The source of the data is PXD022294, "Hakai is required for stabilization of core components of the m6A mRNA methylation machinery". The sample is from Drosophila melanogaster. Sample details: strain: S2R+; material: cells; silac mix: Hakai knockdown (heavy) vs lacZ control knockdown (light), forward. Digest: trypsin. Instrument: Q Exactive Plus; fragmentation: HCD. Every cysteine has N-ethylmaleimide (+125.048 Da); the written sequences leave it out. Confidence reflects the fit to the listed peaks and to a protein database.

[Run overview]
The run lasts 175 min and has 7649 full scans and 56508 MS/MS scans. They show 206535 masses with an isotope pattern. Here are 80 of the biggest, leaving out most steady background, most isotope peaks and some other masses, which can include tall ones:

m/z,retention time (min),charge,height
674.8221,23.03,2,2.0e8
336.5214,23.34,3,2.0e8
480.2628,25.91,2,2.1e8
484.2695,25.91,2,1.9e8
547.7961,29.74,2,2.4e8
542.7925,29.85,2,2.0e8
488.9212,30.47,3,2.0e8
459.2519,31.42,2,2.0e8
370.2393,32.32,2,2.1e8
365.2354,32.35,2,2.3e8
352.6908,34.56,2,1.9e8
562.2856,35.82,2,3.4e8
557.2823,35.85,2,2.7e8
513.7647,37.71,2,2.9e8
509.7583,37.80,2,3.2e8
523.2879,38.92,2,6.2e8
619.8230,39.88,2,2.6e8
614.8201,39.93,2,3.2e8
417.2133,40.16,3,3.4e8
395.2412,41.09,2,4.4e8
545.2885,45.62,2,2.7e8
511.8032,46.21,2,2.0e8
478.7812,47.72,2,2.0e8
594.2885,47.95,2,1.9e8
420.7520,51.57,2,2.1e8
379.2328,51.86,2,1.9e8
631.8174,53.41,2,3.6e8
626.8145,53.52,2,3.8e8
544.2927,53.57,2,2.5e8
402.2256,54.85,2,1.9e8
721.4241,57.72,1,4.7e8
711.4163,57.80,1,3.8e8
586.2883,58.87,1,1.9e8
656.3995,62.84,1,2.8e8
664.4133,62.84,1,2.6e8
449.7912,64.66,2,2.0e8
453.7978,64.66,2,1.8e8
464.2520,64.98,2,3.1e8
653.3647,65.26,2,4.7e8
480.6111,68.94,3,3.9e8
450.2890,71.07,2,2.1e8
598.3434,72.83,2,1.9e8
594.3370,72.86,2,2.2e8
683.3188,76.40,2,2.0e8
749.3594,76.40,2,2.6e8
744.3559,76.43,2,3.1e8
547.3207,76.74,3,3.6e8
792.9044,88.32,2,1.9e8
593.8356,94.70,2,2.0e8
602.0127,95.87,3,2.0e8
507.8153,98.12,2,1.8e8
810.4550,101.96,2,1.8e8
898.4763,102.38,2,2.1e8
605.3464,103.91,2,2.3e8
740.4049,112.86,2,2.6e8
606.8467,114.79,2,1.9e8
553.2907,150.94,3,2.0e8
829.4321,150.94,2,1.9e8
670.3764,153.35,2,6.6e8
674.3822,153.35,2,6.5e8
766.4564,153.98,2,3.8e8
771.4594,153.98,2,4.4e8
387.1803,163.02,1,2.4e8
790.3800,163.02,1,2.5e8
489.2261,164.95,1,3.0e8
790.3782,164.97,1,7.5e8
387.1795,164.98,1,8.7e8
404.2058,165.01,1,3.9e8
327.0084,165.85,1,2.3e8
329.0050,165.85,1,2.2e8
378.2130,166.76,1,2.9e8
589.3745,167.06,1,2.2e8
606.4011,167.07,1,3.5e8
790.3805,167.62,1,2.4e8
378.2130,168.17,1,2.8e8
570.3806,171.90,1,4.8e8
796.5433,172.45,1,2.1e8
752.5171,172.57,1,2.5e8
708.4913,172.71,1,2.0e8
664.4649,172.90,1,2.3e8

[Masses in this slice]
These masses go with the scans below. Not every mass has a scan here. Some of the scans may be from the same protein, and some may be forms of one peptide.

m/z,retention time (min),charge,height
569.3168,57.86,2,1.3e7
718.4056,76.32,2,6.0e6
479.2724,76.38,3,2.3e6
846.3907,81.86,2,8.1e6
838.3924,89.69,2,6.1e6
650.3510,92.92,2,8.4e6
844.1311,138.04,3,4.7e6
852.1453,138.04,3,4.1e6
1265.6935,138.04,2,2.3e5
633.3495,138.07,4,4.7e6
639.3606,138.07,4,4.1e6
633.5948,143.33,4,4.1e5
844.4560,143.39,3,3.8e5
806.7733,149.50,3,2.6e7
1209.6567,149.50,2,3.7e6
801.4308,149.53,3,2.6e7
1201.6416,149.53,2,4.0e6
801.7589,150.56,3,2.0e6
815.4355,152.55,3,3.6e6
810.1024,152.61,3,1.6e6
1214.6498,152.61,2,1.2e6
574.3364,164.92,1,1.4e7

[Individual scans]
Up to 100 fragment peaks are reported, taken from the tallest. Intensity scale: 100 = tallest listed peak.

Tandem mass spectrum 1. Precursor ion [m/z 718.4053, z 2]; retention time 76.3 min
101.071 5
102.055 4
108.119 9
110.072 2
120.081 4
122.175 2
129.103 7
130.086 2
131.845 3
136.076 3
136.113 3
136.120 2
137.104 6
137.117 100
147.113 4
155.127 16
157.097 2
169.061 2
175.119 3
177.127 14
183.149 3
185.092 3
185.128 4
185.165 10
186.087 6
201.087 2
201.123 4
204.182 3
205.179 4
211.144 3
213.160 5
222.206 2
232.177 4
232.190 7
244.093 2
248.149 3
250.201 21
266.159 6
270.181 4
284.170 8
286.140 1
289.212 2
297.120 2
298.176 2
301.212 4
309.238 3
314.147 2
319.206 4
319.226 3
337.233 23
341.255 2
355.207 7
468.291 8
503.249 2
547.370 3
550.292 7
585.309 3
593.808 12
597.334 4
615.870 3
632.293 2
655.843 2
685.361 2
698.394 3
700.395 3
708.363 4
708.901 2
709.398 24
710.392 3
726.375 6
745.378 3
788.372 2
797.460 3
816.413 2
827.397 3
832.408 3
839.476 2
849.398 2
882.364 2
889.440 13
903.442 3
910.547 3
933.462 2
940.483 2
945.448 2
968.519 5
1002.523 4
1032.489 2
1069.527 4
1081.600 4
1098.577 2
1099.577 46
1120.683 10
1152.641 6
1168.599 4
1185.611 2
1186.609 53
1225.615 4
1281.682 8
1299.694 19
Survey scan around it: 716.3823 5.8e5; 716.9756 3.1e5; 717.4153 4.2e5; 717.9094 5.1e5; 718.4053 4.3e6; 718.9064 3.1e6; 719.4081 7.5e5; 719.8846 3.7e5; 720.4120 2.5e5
Likeliest peptide: K[+8.0142]LSPIYEELAEK[+8.0142] - 99%
Protein: Protein disulfide-isomerase (ERp60, Q3YMU0)
What each peak is:
imm(E): 102.06
imm(Y): 136.08
y1-H2O: 137.12
y1: 155.13
int SP-CO: 157.10
int PI-CO: 183.15
int SP: 185.09
int LA: 185.13
int AE: 201.09
int LS: 201.12
int PI: 211.14
a2: 222.21
b2-H2O: 232.19
b2: 250.20
y2-H2O: 266.16
y2: 284.17
int LSP: 298.18
a3: 309.24
b3-H2O: 319.23
b3: 337.23
y3: 355.21
y4: 468.29
int PIYE: 503.25
b5: 547.37
y9++: 550.29
y10++: 593.81
y5: 597.33
int PIYEE: 632.29
y6-H2O: 708.36
precursor-H2O++: 709.40
y6: 726.38
int PIYEEL: 745.38
b7: 839.48
y7: 889.44
b8: 968.52
y8: 1002.52
b9: 1081.60
y9: 1099.58
b10: 1152.64
y10-H2O: 1168.60
y10: 1186.61
b11: 1281.68
y11: 1299.69

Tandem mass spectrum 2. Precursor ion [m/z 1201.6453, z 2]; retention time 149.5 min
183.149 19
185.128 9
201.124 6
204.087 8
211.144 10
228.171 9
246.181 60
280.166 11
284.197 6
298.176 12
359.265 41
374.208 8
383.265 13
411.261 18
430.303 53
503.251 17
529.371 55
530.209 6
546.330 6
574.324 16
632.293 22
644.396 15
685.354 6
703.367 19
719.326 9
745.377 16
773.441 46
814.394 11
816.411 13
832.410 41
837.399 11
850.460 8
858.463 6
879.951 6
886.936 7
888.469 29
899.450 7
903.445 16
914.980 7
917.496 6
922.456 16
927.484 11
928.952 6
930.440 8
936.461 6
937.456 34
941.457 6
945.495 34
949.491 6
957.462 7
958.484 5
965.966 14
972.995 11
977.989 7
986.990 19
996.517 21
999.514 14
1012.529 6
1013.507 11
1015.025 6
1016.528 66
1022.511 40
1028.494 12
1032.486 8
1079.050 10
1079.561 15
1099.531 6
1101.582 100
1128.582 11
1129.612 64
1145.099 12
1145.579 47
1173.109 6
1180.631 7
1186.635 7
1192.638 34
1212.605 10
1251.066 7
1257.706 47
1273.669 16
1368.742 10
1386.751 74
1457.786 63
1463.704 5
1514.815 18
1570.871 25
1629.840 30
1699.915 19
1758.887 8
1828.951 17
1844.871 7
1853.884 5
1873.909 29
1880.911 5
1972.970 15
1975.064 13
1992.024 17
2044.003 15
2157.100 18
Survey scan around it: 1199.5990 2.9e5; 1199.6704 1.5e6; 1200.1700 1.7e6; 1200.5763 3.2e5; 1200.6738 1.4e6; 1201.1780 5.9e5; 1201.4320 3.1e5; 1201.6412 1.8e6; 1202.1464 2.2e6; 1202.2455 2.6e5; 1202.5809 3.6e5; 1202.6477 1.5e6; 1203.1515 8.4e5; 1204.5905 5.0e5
Likeliest peptide: LSPIYEELAEKLQDEDVAIVK - 99%
Protein: Protein disulfide-isomerase (ERp60, Q3YMU0)
What each peak is:
int PI-CO: 183.15
int LA: 185.13
b2: 201.12
int PI: 211.14
y2-H2O: 228.17
y2: 246.18
b3-H2O: 280.17
int VAI: 284.20
b3: 298.18
y3: 359.27
int PIY: 374.21
a4: 383.27
b4: 411.26
y4: 430.30
int PIYE: 503.25
y5: 529.37
a5: 546.33
b5: 574.32
int PIYEE: 632.29
y6: 644.40
b6-H2O: 685.35
b6: 703.37
int PIYEEL: 745.38
y7: 773.44
b7-H2O: 814.39
b7: 832.41
y15++: 850.46
b15++: 879.95
y8: 888.47
y16++: 914.98
a8: 917.50
b8-H2O: 927.48
b16-NH3++: 928.95
b16++: 937.46
b8: 945.50
b17-H2O++: 977.99
b17++: 986.99
y17++: 996.52
b18-H2O++: 1013.51
b9: 1016.53
b18++: 1022.51
b19++: 1079.05
y19++: 1101.58
b20++: 1128.58
y10: 1129.61
y20++: 1145.10
b10: 1145.58
precursor-H2O++: 1192.64
y11: 1257.71
b11: 1273.67
b12-H2O: 1368.74
b12: 1386.75
y13: 1457.79
b13: 1514.82
y14: 1570.87
b14: 1629.84
y15: 1699.92
b15: 1758.89
y16: 1828.95
b16: 1873.91
b17: 1972.97
y17: 1992.02
b18: 2044.00
b19: 2157.10

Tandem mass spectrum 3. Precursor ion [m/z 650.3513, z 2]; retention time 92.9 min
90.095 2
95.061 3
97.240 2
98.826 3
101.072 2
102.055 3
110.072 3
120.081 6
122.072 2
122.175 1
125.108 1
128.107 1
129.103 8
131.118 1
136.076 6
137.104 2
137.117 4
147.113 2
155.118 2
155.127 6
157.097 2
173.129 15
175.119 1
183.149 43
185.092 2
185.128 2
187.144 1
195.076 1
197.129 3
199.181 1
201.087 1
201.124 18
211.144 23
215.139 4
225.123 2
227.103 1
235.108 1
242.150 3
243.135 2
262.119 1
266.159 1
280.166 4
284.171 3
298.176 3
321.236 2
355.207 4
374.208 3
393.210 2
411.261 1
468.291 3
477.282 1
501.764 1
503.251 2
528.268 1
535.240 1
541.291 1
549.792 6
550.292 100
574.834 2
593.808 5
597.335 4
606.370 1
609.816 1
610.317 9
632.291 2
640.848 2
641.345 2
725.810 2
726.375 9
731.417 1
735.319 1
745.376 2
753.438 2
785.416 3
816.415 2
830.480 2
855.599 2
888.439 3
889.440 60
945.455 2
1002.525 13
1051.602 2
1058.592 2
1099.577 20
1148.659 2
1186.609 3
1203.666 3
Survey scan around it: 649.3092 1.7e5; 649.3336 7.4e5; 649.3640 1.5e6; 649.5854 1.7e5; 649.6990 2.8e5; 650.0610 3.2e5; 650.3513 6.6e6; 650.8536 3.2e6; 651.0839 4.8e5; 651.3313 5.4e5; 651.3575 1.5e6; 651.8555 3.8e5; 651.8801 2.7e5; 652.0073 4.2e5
Against scan 1, the neutral mass is about 136.11 Da lighter. Recurring here: that scan's y5, y6, y7, y8, y9, y9++, y10 and y10++. Shifted by that mass: that scan's b3 to 201.12 (b2 here), b5 to 411.26 (b4 here).
Likeliest peptide: LSPIYEELAEK[+8.0142] - 99%
Protein: Protein disulfide-isomerase (ERp60, Q3YMU0)
What each peak is:
imm(E): 102.06
imm(Y): 136.08
y1-H2O: 137.12
y1: 155.13
int SP-CO: 157.10
a2: 173.13
int PI-CO: 183.15
int SP: 185.09
int LA: 185.13
int AE: 201.09
b2: 201.12
int PI: 211.14
int EL-CO: 215.14
int EL-H2O: 225.12
int EL: 243.14
y2-H2O: 266.16
b3-H2O: 280.17
y2: 284.17
b3: 298.18
y3: 355.21
int PIY: 374.21
b4: 411.26
y4: 468.29
y8++: 501.76
int PIYE: 503.25
int IYEE: 535.24
y9-H2O++: 541.29
y9++: 550.29
y10++: 593.81
y5: 597.34
int PIYEE: 632.29
precursor-H2O++: 641.35
y6: 726.38
int PIYEEL: 745.38
y7: 889.44
y8: 1002.53
y9: 1099.58
y10: 1186.61

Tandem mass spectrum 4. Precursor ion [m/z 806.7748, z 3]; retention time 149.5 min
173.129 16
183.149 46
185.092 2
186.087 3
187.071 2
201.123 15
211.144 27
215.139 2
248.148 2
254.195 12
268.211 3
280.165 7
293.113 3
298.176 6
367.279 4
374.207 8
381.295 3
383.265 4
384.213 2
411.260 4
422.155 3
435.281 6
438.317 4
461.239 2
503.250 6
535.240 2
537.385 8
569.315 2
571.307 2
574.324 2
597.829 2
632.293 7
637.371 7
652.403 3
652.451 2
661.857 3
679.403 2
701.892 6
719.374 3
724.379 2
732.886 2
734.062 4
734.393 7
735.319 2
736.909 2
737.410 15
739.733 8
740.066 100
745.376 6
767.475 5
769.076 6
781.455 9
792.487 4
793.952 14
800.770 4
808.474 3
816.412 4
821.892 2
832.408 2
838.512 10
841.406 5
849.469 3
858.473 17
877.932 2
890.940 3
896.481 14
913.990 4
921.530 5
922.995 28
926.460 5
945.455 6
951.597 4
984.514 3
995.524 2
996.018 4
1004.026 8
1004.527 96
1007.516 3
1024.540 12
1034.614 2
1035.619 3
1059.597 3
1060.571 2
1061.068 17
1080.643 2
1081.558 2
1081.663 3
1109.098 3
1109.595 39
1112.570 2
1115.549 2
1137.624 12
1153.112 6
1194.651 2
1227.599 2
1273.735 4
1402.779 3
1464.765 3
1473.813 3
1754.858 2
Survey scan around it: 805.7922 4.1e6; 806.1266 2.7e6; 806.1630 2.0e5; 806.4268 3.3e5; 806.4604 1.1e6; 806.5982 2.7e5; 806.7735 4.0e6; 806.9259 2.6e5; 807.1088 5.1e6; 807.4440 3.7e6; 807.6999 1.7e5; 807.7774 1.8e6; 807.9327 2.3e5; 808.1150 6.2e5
Against scan 2, this peptide measures about 16.03 Da heavier. Recurring here: that scan's b2, b3, b4, b5 and b7. Shifted by that mass, divided by the ion's charge: that scan's y11 to 1273.74, y13 to 1473.81, y15++ to 858.47, y16++ to 923.00, y17++ to 1004.53.
Likeliest peptide: LSPIYEELAEK[+8.0142]LQDEDVAIVK[+8.0142] - 99%
Protein: Protein disulfide-isomerase (ERp60, Q3YMU0)
What each peak is:
a2: 173.13
int PI-CO: 183.15
int SP: 185.09
b2: 201.12
int PI: 211.14
y2: 254.20
b3-H2O: 280.17
int YE: 293.11
b3: 298.18
y3: 367.28
int PIY: 374.21
a4: 383.27
b4: 411.26
int YEE: 422.16
y4: 438.32
int SPIY: 461.24
int PIYE: 503.25
int IYEE: 535.24
y5: 537.39
y10++: 569.32
b5: 574.32
int PIYEE: 632.29
y11++: 637.37
y12++: 701.89
y13++: 737.41
y19+++: 740.07
int PIYEEL: 745.38
y20+++: 769.08
y7: 781.46
y14++: 793.95
precursor-H2O+++: 800.77
b7: 832.41
y15-H2O++: 849.47
y15++: 858.47
y8: 896.48
y16-H2O++: 913.99
y16++: 923.00
y17-H2O++: 995.52
y17-NH3++: 996.02
y17++: 1004.53
y9-NH3: 1007.52
y9: 1024.54
y18++: 1061.07
y19++: 1109.60
y10: 1137.62
y20++: 1153.11
y11: 1273.74
y12: 1402.78
y13: 1473.81

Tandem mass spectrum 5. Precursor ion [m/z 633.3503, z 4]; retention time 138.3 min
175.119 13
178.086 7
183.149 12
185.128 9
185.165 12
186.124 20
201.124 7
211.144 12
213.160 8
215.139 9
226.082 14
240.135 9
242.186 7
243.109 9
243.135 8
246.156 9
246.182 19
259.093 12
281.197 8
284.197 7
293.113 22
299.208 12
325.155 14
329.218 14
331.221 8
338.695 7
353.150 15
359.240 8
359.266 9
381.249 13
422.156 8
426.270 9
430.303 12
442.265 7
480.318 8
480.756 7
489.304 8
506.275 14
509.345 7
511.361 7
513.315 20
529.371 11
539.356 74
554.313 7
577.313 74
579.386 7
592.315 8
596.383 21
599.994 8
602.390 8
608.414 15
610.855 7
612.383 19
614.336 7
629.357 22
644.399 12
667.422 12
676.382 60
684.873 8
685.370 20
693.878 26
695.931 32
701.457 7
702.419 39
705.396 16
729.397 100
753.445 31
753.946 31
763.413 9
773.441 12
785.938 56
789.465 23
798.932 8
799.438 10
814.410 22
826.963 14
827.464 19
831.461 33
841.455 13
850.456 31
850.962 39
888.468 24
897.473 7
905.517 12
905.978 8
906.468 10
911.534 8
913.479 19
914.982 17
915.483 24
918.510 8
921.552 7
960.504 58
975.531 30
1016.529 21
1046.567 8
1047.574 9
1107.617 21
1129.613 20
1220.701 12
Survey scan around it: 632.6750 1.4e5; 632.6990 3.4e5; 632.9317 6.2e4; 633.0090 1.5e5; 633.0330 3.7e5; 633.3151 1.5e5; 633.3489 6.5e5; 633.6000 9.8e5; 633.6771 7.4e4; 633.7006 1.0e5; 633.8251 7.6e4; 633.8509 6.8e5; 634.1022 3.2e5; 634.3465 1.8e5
Against scan 2, this peptide measures about 128.10 Da heavier. Shared peaks include scan 2's y4, y5, y6, y7, y8, y10, y15++ and y16++. Shifted by that mass: that scan's b2 to 329.22 (b3 here), b3 to 426.27 (b4 here), b4 to 539.36 (b5 here), b5 to 702.42 (b6 here), b6 to 831.46 (b7 here).
Likeliest peptide: KLSPIYEELAEKLQDEDVAIVK - 99%
Protein: Protein disulfide-isomerase (ERp60, Q3YMU0)
What each peak is:
b2: 242.19
y2: 246.18
int VAI: 284.20
b3: 329.22
y3: 359.27
int YEE: 422.16
b4: 426.27
y4: 430.30
int LAEK: 442.27
b8++: 480.76
a5: 511.36
y5: 529.37
b5: 539.36
y11++: 629.36
y6: 644.40
y12-H2O++: 684.87
y12-NH3++: 685.37
y12++: 693.88
b6: 702.42
y13++: 729.40
y7: 773.44
y14++: 785.94
b7: 831.46
y15-H2O++: 841.46
y15++: 850.46
y15++ isotope: 850.96
y8: 888.47
y16-H2O++: 905.98
y16-NH3++: 906.47
y16++: 914.98
y16++ isotope: 915.48
b8: 960.50
y9: 1016.53
y10: 1129.61
Probably mixed in: GKLPIVNQAGELVAM[+15.9949]IAR, charge 3, m/z 632.70; its peaks: y1 175.12, b2 186.12, y2 246.16, b3 299.21, y3 359.24, y4 506.28, b5 509.35, y5 577.31, b6 608.41, y6 676.38, y7 789.47, y8 918.51, b9 921.55, y9 975.53, y10 1046.57, b11 1107.62, b12 1220.70

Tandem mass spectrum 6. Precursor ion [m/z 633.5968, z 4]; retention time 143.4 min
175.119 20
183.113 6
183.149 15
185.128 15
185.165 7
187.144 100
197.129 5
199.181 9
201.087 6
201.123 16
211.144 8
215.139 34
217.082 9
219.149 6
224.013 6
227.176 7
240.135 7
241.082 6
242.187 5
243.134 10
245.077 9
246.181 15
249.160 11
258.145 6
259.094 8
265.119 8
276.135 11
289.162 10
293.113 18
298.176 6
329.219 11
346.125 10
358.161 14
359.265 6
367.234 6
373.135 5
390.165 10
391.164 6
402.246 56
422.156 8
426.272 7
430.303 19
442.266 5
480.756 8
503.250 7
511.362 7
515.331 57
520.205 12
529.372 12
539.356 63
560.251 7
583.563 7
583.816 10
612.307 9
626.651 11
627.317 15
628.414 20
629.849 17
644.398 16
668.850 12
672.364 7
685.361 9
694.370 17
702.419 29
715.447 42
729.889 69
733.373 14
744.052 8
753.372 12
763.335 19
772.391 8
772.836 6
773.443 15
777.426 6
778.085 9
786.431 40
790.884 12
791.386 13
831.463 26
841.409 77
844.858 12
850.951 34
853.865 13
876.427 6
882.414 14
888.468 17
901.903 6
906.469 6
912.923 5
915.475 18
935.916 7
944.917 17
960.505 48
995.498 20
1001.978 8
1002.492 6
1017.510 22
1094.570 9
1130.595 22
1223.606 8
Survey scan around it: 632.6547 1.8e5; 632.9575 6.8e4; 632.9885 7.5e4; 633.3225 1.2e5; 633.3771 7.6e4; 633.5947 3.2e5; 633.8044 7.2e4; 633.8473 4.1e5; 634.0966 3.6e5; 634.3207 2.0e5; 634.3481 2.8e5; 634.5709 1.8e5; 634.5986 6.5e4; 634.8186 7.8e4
Compared with scan 5, this peptide measures about 0.99 Da heavier. Shared peaks include that scan's b8++, y2, y3, y4, y5, y6, y7 and y8. Moved by the same mass, divided by the ion's charge: that scan's y9 to 1017.51, y10 to 1130.60, y11++ to 629.85, y12++ to 694.37, y13++ to 729.89.
Likeliest peptide: KLSPIYEELAEKLQ[+0.9840]DEDVAIVK - 99%
Protein: Protein disulfide-isomerase (ERp60, Q3YMU0)
What each peak is:
b2: 242.19
y2: 246.18
int LSP: 298.18
b3: 329.22
int LQ[+0.9840]D: 358.16
y3: 359.27
int YEE: 422.16
b4: 426.27
y4: 430.30
int LAEK: 442.27
b8++: 480.76
int PIYE: 503.25
a5: 511.36
y5: 529.37
b5: 539.36
y11++: 629.85
y6: 644.40
y12-H2O++: 685.36
y12++: 694.37
b6: 702.42
y13++: 729.89
y7: 773.44
y14-H2O++: 777.43
y14++: 786.43
b7: 831.46
y15++: 850.95
y8: 888.47
y16-H2O++: 906.47
y16++: 915.48
b8: 960.51
y9: 1017.51
y10: 1130.60

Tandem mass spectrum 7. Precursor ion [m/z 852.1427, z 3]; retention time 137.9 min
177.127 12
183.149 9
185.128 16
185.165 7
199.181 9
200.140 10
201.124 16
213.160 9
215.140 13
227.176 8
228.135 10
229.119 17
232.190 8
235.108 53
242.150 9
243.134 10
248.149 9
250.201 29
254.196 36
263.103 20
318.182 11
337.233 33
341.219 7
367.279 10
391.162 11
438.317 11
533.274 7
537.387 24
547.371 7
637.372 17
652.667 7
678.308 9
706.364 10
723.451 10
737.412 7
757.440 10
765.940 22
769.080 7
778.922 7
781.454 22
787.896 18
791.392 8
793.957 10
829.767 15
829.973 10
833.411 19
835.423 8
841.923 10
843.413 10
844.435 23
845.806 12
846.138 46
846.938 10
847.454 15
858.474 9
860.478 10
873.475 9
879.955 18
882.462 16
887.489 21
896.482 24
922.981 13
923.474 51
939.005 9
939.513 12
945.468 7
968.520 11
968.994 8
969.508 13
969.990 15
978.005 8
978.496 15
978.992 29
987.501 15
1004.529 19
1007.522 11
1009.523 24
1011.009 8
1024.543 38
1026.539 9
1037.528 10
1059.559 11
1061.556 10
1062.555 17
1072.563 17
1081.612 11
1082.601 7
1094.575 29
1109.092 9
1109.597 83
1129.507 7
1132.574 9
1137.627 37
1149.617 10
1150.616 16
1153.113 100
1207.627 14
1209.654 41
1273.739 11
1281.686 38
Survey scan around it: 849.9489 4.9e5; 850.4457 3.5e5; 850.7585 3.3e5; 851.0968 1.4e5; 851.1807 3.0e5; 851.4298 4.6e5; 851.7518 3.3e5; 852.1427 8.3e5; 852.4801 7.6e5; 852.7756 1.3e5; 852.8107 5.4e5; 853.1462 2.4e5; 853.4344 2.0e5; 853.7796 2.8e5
Against scan 4, the neutral mass is about 136.10 Da heavier. The peaks in common include that scan's y11++, y13++, y14++, y15++, y17++, y19++, y20++ and y20+++. Moved by the same mass: that scan's b2 to 337.23 (b3 here), b4 to 547.37 (b5 here), b7 to 968.52 (b8 here).
Likeliest peptide: K[+8.0142]LSPIYEELAEK[+8.0142]LQDEDVAIVK[+8.0142] - 99%
Protein: Protein disulfide-isomerase (ERp60, Q3YMU0)
What each peak is:
int LA: 185.13
int IV-CO: 185.17
int LS: 201.12
int IV: 213.16
int EL-CO: 215.14
b2-H2O: 232.19
int LQ: 242.15
int EL: 243.13
b2: 250.20
y2: 254.20
b3: 337.23
y3: 367.28
y4: 438.32
y5: 537.39
b5: 547.37
y11++: 637.37
y13++: 737.41
b13++: 765.94
y20+++: 769.08
y7: 781.45
y14++: 793.96
b14++: 829.97
precursor-H2O+++: 846.14
y15++: 858.47
b15++: 887.49
y8: 896.48
b8: 968.52
y17++: 1004.53
y9-NH3: 1007.52
b17++: 1009.52
y9: 1024.54
b9: 1081.61
b19++: 1094.58
y19++: 1109.60
y10: 1137.63
y20++: 1153.11
y21++: 1209.65
y11: 1273.74
b11: 1281.69

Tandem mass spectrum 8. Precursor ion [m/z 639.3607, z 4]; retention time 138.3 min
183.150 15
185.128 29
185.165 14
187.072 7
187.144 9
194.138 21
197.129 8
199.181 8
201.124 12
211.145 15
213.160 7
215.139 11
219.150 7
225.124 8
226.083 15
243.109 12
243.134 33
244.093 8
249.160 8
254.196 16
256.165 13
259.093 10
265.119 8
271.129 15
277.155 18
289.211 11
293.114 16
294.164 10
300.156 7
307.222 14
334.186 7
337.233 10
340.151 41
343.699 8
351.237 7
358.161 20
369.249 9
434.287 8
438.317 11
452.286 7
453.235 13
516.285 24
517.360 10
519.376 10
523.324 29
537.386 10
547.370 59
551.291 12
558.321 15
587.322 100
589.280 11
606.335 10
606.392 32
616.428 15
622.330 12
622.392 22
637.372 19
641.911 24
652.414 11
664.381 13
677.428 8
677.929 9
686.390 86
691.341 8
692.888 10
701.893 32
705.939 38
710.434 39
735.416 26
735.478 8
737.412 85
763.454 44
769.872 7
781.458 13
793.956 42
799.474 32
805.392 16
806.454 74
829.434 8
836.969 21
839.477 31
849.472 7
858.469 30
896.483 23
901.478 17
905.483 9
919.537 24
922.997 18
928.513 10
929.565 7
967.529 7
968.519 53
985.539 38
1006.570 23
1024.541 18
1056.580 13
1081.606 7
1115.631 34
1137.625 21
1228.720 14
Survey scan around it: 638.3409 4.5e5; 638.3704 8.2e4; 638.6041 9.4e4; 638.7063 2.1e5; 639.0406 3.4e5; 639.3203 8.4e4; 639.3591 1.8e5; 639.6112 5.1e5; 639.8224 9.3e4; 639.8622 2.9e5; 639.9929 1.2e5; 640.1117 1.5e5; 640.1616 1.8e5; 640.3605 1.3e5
Same neutral mass as scan 7, in a different charge state and at about the same time. Shared peaks include that scan's y7, y8, y9, y10, y11++, y13++, y14++ and y15++.
Likeliest peptide: K[+8.0142]LSPIYEELAEK[+8.0142]LQDEDVAIVK[+8.0142] - 99%
Protein: Protein disulfide-isomerase (ERp60, Q3YMU0)
What each peak is:
y2: 254.20
b3: 337.23
b4: 434.29
y4: 438.32
a5: 519.38
y5: 537.39
b5: 547.37
y11++: 637.37
y6: 652.41
y12-H2O++: 692.89
y12++: 701.89
b6: 710.43
y13++: 737.41
y7: 781.46
y14++: 793.96
b7: 839.48
y15-H2O++: 849.47
y15++: 858.47
y8: 896.48
y16++: 923.00
b8: 968.52
y9: 1024.54
b9: 1081.61
y10: 1137.63

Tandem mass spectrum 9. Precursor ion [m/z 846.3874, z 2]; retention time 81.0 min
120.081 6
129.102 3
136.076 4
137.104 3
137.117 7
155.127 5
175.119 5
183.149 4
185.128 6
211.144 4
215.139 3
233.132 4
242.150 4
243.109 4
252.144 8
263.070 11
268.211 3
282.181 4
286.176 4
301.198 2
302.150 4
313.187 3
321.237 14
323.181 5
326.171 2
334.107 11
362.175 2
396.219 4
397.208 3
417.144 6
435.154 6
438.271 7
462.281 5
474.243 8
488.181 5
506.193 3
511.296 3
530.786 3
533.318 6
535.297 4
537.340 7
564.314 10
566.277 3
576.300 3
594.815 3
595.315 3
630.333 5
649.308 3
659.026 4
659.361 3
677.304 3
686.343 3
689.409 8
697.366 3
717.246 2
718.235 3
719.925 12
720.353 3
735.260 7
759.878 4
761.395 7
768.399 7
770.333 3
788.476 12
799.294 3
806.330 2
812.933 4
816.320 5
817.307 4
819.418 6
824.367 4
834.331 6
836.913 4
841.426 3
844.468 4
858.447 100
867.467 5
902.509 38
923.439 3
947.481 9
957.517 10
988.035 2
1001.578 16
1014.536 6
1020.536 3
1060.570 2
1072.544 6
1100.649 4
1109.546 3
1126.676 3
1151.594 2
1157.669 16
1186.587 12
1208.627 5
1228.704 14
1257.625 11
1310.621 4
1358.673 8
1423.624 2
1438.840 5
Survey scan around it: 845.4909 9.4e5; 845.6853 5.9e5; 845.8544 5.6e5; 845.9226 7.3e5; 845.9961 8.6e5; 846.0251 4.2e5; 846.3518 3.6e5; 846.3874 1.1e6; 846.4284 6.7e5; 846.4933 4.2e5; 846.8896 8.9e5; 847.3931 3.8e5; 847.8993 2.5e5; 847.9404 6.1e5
Likeliest peptide: M[+15.9949]DATANDVPPEFNVR - 99%
Protein: Protein disulfide-isomerase (ERp60, Q3YMU0)
What each peak is:
imm(F): 120.08
y1: 175.12
b2: 263.07
b3: 334.11
b4-H2O: 417.14
b4: 435.15
b5-H2O: 488.18
b5: 506.19
y4: 535.30
b7-H2O: 717.25
b7-NH3: 718.24
b7: 735.26
y6: 761.40
b8-CH4SO: 770.33
b8-H2O: 816.32
b8-NH3: 817.31
b8: 834.33
y7-NH3: 841.43
y7: 858.45
y8: 957.52
y9: 1072.54
y10: 1186.59
y11: 1257.63
y12: 1358.67

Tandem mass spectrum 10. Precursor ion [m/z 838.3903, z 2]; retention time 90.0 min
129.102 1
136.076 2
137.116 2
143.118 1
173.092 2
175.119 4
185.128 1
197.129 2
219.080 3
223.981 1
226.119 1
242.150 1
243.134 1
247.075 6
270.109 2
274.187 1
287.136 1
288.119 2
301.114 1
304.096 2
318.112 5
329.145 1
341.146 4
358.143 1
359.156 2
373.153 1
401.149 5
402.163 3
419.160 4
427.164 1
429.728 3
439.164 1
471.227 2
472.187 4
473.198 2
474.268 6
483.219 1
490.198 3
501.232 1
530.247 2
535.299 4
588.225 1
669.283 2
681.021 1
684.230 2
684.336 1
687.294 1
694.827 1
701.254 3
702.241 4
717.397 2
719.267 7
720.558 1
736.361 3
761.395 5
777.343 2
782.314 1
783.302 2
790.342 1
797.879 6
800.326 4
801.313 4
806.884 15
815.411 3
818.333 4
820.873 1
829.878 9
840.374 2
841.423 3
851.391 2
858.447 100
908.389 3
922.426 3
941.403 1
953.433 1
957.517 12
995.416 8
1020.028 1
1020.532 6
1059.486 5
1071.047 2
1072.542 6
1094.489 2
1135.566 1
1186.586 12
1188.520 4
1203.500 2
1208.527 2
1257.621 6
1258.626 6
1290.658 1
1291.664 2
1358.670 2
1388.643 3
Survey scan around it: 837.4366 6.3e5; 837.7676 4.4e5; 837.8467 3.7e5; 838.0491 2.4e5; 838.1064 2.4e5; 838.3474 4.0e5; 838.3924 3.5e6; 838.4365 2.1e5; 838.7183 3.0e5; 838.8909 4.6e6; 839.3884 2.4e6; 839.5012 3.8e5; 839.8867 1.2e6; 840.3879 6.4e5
Against scan 9, the neutral mass is about 15.99 Da lighter. Shared peaks include that scan's y4, y6, y7, y8, y9, y10, y11 and y12. Moved by the same mass: that scan's b2 to 247.08, b3 to 318.11, b4 to 419.16, b5 to 490.20, b7 to 719.27.
Likeliest peptide: MDATANDVPPEFNVR - 99%
Protein: Protein disulfide-isomerase (ERp60, Q3YMU0)
What each peak is:
int AT: 173.09
y1: 175.12
int VP: 197.13
a2: 219.08
b2: 247.08
int DAT-H2O: 270.11
y2: 274.19
int TAN: 287.14
int DAT: 288.12
int AND: 301.11
b3: 318.11
int NDV: 329.15
int DATA: 359.16
b4-H2O: 401.15
int TAND: 402.16
b4: 419.16
y7++: 429.73
int PPEF: 471.23
b5-H2O: 472.19
b5: 490.20
y4: 535.30
int PPEFNV: 684.34
b7-H2O: 701.25
b7-NH3: 702.24
b7: 719.27
y6: 761.40
a8: 790.34
b8-H2O: 800.33
b8-NH3: 801.31
b8: 818.33
precursor-NH3++: 829.88
y7-NH3: 841.42
y7: 858.45
y8: 957.52
b10-NH3: 995.42
y9: 1072.54
y10: 1186.59
y11: 1257.62
y11 isotope: 1258.63
y12: 1358.67

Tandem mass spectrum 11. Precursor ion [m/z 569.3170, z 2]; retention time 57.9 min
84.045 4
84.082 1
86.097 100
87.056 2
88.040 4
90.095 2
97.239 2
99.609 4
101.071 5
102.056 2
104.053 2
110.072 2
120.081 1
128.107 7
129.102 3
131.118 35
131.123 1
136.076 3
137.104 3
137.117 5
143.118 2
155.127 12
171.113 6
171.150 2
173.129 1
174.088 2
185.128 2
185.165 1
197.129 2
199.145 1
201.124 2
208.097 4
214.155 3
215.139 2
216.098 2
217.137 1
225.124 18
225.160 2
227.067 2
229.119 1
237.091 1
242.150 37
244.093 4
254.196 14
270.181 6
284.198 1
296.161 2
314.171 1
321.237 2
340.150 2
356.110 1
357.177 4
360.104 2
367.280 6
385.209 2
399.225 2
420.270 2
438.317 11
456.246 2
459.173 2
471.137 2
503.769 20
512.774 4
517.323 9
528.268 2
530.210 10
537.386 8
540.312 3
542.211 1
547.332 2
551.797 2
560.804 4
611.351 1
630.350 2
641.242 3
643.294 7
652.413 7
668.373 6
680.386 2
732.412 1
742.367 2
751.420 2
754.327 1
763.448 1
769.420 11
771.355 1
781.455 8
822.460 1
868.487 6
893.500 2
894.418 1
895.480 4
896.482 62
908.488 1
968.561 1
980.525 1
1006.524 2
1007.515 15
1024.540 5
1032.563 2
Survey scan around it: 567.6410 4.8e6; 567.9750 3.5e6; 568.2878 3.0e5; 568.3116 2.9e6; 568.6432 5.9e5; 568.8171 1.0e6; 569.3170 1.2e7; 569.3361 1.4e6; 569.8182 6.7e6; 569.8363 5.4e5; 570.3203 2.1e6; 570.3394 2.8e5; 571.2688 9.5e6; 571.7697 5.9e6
Relative to scan 4, the neutral mass is about 1280.68 Da lighter. Recurring here: scan 4's y2, y3, y4, y5, y7, y8 and y9. Shifted by that mass, divided by the ion's charge: that scan's y20++ to 512.77 (y9++ here).
Likeliest peptide: LQDEDVAIVK[+8.0142] - 99%
Protein: Protein disulfide-isomerase (ERp60, Q3YMU0)
What each peak is:
imm(E-H2O): 84.05
imm(L/I): 86.10
imm(D): 88.04
imm(Q): 101.07
imm(E): 102.06
y1-H2O: 137.12
int VA-CO: 143.12
y1: 155.13
int VA: 171.11
int AI: 185.13
a2: 214.16
int QD-CO: 216.10
b2-NH3: 225.12
b2: 242.15
int QD: 244.09
y2: 254.20
int VAI: 284.20
b3-NH3: 340.15
b3: 357.18
int DED: 360.10
y3: 367.28
int DVAI: 399.23
y4: 438.32
int DEDV: 459.17
y9-H2O++: 503.77
y9++: 512.77
y5: 537.39
precursor-NH3++: 560.80
y6: 652.41
b7-NH3: 754.33
y7-H2O: 763.45
b7: 771.36
y7: 781.46
y8: 896.48
y9-H2O: 1006.52
y9-NH3: 1007.52
y9: 1024.54

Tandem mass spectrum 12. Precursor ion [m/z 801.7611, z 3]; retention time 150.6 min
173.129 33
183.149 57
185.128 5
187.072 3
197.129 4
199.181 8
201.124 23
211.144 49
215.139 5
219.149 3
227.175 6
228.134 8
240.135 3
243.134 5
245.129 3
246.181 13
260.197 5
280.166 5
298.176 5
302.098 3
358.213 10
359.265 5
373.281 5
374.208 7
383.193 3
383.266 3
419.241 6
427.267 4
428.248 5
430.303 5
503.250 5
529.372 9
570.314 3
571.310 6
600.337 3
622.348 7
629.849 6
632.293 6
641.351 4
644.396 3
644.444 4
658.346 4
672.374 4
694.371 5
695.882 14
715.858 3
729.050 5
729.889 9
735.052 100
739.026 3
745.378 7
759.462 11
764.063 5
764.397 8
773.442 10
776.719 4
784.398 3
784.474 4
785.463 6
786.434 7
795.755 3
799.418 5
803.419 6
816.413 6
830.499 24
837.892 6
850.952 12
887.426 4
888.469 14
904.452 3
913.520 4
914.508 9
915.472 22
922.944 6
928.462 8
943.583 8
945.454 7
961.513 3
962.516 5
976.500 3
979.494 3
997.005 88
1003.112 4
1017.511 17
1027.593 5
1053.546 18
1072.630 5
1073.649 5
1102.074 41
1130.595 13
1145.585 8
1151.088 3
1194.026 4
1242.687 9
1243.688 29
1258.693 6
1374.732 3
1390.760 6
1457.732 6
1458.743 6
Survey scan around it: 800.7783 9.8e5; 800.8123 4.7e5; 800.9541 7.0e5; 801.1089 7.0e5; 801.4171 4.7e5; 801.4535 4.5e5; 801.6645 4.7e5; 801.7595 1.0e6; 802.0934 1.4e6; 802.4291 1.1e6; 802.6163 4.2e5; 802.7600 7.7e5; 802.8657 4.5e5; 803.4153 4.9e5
Against scan 2, the neutral mass is about 0.99 Da heavier. Shared peaks include that scan's b3, y2, y3, y4, y5, y6, y7 and y8. Moved by the same mass, divided by the ion's charge: scan 2's y10 to 1130.60, y11 to 1258.69, y15++ to 850.95, y16++ to 915.47, y17++ to 997.01.
Likeliest peptide: LSPIYEELAEKLQ[+0.9840]DEDVAIVK - 99%
Protein: Protein disulfide-isomerase (ERp60, Q3YMU0)
What each peak is:
a2: 173.13
b2: 201.12
y2: 246.18
b3-H2O: 280.17
b3: 298.18
y3: 359.27
int PIY: 374.21
int VAIV: 383.27
y4: 430.30
int PIYE: 503.25
y5: 529.37
y11++: 629.85
int PIYEE: 632.29
y6: 644.40
y12++: 694.37
y13++: 729.89
y19+++: 735.05
int PIYEEL: 745.38
y20+++: 764.06
y20+++ isotope: 764.40
y7: 773.44
y14++: 786.43
precursor-H2O+++: 795.76
y15++: 850.95
y8: 888.47
y16++: 915.47
y17++: 997.01
y9: 1017.51
y18++: 1053.55
y19++: 1102.07
y10: 1130.60
y11: 1258.69

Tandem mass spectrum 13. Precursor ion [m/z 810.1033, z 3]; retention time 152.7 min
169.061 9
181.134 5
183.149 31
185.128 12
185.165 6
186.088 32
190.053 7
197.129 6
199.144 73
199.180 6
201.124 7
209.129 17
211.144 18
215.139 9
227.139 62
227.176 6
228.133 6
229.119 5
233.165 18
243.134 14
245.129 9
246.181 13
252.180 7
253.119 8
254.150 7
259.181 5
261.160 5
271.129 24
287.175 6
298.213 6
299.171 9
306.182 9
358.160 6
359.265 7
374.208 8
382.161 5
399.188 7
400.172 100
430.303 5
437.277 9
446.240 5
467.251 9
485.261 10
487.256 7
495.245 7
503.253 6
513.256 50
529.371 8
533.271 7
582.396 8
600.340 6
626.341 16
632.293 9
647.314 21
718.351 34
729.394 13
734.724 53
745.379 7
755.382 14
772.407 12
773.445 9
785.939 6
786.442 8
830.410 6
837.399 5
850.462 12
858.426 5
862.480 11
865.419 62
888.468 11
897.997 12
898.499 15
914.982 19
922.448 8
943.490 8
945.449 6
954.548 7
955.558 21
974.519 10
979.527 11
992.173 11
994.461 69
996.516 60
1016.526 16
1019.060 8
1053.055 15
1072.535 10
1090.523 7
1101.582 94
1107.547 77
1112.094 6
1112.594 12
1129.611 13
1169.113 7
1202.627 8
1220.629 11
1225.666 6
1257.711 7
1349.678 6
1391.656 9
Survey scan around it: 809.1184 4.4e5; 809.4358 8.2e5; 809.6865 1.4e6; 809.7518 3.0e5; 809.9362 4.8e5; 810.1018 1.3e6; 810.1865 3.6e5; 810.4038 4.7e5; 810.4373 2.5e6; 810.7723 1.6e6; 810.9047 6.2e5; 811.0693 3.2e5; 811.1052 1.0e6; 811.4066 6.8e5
Against scan 2, this peptide measures about 26.01 Da heavier. The peaks in common include scan 2's y7, y8, y10, y11, y15++, y16++, y17++ and y19++. Shifted by that mass: that scan's b2 to 227.14, b4 to 437.28, b5 to 600.34, b7 to 858.43.
Likeliest peptide: [+26.0157]-LSPIYEELAEKLQDEDVAIVK - 85%
Protein: Protein disulfide-isomerase (ERp60, Q3YMU0)
What each peak is:
a2: 199.14
b2-H2O: 209.13
b2: 227.14
y2: 246.18
b3-H2O: 306.18
y3: 359.27
int PIY: 374.21
y4: 430.30
b4: 437.28
int PIYE: 503.25
y5: 529.37
b5: 600.34
int PIYEE: 632.29
y19+++: 734.72
int PIYEEL: 745.38
y7: 773.45
y14++: 785.94
y14++ isotope: 786.44
y15++: 850.46
b7: 858.43
y8: 888.47
y16++: 914.98
y17++: 996.52
y9: 1016.53
y18++: 1053.06
y19++: 1101.58
y10-NH3: 1112.59
y10: 1129.61
y11: 1257.71

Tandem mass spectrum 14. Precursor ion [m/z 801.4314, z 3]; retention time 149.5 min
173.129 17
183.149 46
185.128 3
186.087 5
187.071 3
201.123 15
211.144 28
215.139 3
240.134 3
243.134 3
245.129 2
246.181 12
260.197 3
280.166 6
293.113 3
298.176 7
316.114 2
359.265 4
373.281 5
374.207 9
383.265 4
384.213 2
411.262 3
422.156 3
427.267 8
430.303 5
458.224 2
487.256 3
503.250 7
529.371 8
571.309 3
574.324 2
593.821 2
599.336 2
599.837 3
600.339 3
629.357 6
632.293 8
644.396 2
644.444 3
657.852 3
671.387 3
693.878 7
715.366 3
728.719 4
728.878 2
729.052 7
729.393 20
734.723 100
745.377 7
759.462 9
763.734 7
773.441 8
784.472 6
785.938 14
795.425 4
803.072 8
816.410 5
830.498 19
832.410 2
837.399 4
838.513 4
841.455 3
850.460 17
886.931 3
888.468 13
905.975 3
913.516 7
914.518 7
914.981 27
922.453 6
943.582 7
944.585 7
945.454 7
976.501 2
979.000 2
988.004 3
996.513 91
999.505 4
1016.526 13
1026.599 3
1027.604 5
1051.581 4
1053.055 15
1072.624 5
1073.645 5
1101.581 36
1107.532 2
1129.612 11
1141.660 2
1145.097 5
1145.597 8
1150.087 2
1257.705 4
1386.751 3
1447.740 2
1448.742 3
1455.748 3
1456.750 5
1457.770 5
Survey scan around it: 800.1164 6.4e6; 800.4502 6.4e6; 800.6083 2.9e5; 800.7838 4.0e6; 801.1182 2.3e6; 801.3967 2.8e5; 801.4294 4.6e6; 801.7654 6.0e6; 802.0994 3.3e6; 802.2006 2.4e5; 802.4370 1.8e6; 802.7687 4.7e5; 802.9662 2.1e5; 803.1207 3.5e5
Same neutral mass as scan 2, in a different charge state and at about the same time. Recurring here: that scan's y8, y10, y11, y15++, y16++, y17++, y19++ and y20++.
Likeliest peptide: LSPIYEELAEKLQDEDVAIVK - 99%
Protein: Protein disulfide-isomerase (ERp60, Q3YMU0)
What each peak is:
a2: 173.13
int PI-CO: 183.15
int LA: 185.13
b2: 201.12
int PI: 211.14
int EL-CO: 215.14
int EL: 243.13
y2: 246.18
b3-H2O: 280.17
int YE: 293.11
b3: 298.18
y3: 359.27
int PIY: 374.21
a4: 383.27
b4: 411.26
int YEE: 422.16
y4: 430.30
int PIYE: 503.25
y5: 529.37
b5: 574.32
y11++: 629.36
int PIYEE: 632.29
y6: 644.40
b12++: 693.88
y13++: 729.39
y19+++: 734.72
int PIYEEL: 745.38
y20+++: 763.73
y7: 773.44
y14++: 785.94
precursor-H2O+++: 795.43
b7: 832.41
y15-H2O++: 841.46
y15++: 850.46
y8: 888.47
y16-H2O++: 905.98
y16++: 914.98
y17-NH3++: 988.00
y17++: 996.51
y9-NH3: 999.51
b9: 1016.53
y18++: 1053.06
y19++: 1101.58
y10: 1129.61
y20++: 1145.10
y20++ isotope: 1145.60
y11: 1257.71
b12: 1386.75

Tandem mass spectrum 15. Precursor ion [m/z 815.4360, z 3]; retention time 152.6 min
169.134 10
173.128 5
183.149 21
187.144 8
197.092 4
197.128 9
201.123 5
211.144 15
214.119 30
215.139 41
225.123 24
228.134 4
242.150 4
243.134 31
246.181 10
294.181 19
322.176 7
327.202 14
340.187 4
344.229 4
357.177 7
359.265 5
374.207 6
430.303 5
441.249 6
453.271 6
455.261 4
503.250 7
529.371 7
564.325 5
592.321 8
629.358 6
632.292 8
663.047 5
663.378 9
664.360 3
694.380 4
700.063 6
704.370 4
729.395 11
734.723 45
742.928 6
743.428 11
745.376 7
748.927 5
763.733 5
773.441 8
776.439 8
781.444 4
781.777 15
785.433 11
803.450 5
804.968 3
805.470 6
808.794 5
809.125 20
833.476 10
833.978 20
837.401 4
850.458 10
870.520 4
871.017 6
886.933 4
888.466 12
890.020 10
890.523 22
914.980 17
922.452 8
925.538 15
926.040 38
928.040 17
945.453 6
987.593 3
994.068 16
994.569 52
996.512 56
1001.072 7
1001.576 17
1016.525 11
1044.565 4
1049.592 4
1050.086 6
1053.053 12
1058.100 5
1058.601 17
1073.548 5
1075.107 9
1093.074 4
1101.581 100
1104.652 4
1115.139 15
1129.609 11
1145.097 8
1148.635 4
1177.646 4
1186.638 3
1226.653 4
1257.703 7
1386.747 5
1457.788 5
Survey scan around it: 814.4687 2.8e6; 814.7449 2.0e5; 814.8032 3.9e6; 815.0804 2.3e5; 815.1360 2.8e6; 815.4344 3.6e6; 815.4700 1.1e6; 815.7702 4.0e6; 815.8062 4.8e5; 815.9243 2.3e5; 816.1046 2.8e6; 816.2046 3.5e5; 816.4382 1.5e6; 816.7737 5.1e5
Relative to scan 2, this peptide measures about 42.01 Da heavier. Recurring here: that scan's y10, y11, y13, y15++, y16++, y17++, y19++ and y20++. Shifted by that mass: scan 2's b2 to 243.13, b3 to 340.19, b4 to 453.27, b6 to 745.38.
Likeliest peptide: [+42.0106]-LSPIYEELAEKLQDEDVAIVK - 85%
Protein: Protein disulfide-isomerase (ERp60, Q3YMU0)
What each peak is:
a2: 215.14
b2-H2O: 225.12
b2: 243.13
y2: 246.18
b3-H2O: 322.18
b3: 340.19
int LQD: 357.18
y3: 359.27
int PIY: 374.21
y4: 430.30
b4: 453.27
int PIYE: 503.25
y5: 529.37
y11++: 629.36
int PIYEE: 632.29
y13++: 729.40
y19+++: 734.72
b6: 745.38
y20+++: 763.73
y7: 773.44
y15++: 850.46
y8: 888.47
y16++: 914.98
y17++: 996.51
y9: 1016.53
y18++: 1053.05
y19-NH3++: 1093.07
y19++: 1101.58
y10: 1129.61
y20++: 1145.10
y11: 1257.70
y12: 1386.75
y13: 1457.79

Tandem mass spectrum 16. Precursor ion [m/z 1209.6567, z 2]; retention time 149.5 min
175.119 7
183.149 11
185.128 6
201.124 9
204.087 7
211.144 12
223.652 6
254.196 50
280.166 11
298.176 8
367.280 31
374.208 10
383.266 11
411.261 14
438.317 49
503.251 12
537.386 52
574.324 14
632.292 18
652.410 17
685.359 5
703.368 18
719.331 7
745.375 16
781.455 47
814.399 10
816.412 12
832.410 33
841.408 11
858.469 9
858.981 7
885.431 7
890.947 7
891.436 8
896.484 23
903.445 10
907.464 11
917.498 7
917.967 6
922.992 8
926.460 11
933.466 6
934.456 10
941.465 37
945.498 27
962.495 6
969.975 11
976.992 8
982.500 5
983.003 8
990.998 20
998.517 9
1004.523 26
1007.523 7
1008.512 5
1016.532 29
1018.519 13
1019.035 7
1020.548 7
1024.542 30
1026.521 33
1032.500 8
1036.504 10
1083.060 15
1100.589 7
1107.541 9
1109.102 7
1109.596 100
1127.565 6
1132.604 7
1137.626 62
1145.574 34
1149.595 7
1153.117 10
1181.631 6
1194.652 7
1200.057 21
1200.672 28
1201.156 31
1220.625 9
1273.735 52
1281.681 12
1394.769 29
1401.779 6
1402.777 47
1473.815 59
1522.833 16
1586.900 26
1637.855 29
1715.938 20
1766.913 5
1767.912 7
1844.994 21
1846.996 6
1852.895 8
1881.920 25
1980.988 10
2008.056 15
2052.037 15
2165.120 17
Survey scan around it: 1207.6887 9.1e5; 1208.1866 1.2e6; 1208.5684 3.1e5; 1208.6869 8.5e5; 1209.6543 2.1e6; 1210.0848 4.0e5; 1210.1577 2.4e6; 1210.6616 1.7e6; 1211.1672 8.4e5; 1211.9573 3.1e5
Same neutral mass as scan 4, in a different charge state and at about the same time. Recurring here: that scan's y11, y12, y13, y15++, y16++, y17++, y19++ and y20++.
Likeliest peptide: LSPIYEELAEK[+8.0142]LQDEDVAIVK[+8.0142] - 99%
Protein: Protein disulfide-isomerase (ERp60, Q3YMU0)
What each peak is:
int PI-CO: 183.15
int LA: 185.13
b2: 201.12
int PI: 211.14
y2: 254.20
b3-H2O: 280.17
b3: 298.18
y3: 367.28
int PIY: 374.21
a4: 383.27
b4: 411.26
y4: 438.32
int PIYE: 503.25
y5: 537.39
b5: 574.32
int PIYEE: 632.29
y6: 652.41
b6-H2O: 685.36
b6: 703.37
int PIYEEL: 745.38
y7: 781.46
b7-H2O: 814.40
b7: 832.41
y15++: 858.47
y8: 896.48
a8: 917.50
y16++: 922.99
b16++: 941.47
b8: 945.50
b17++: 991.00
b9-H2O: 998.52
y17++: 1004.52
y9-NH3: 1007.52
b9: 1016.53
y9: 1024.54
b18++: 1026.52
b19++: 1083.06
y19-H2O++: 1100.59
y19++: 1109.60
b10-H2O: 1127.57
b20++: 1132.60
y10: 1137.63
b10: 1145.57
y20++: 1153.12
y11: 1273.74
b11: 1281.68
b12: 1394.77
y12: 1402.78
y13: 1473.82
b13: 1522.83
y14: 1586.90
b14: 1637.86
y15: 1715.94
y16: 1844.99
b16: 1881.92
b17: 1980.99
y17: 2008.06
b18: 2052.04
b19: 2165.12

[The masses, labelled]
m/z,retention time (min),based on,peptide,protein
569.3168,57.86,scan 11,LQDEDVAIVK[+8.0142],ERp60
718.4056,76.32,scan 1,K[+8.0142]LSPIYEELAEK[+8.0142],ERp60
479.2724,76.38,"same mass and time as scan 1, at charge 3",K[+8.0142]LSPIYEELAEK[+8.0142],ERp60
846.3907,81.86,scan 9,M[+15.9949]DATANDVPPEFNVR,ERp60
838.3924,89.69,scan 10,MDATANDVPPEFNVR,ERp60
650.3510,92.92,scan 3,LSPIYEELAEK[+8.0142],ERp60
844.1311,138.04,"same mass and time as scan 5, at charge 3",KLSPIYEELAEKLQDEDVAIVK,ERp60
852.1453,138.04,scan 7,K[+8.0142]LSPIYEELAEK[+8.0142]LQDEDVAIVK[+8.0142],ERp60
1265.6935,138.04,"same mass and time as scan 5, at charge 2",KLSPIYEELAEKLQDEDVAIVK,ERp60
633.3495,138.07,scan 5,KLSPIYEELAEKLQDEDVAIVK,ERp60
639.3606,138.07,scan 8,K[+8.0142]LSPIYEELAEK[+8.0142]LQDEDVAIVK[+8.0142],ERp60
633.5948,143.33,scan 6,KLSPIYEELAEKLQ[+0.9840]DEDVAIVK,ERp60
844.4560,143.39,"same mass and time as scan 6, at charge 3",KLSPIYEELAEKLQ[+0.9840]DEDVAIVK,ERp60
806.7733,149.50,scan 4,LSPIYEELAEK[+8.0142]LQDEDVAIVK[+8.0142],ERp60
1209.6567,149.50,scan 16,LSPIYEELAEK[+8.0142]LQDEDVAIVK[+8.0142],ERp60
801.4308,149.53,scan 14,LSPIYEELAEKLQDEDVAIVK,ERp60
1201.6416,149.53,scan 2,LSPIYEELAEKLQDEDVAIVK,ERp60
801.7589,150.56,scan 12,LSPIYEELAEKLQ[+0.9840]DEDVAIVK,ERp60
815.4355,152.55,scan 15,[+42.0106]-LSPIYEELAEKLQDEDVAIVK,ERp60
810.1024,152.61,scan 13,[+26.0157]-LSPIYEELAEKLQDEDVAIVK,ERp60
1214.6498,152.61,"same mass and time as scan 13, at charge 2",[+26.0157]-LSPIYEELAEKLQDEDVAIVK,ERp60
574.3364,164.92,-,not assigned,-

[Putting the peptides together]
- Scans 1, 2, 3, 4, 5, 6, 7, 8, 9, 10, 11, 12, 13, 14, 15 and 16: 6 peptides of Protein disulfide-isomerase (ERp60, Q3YMU0). These scans cover residues 399-435 of its 489 residues.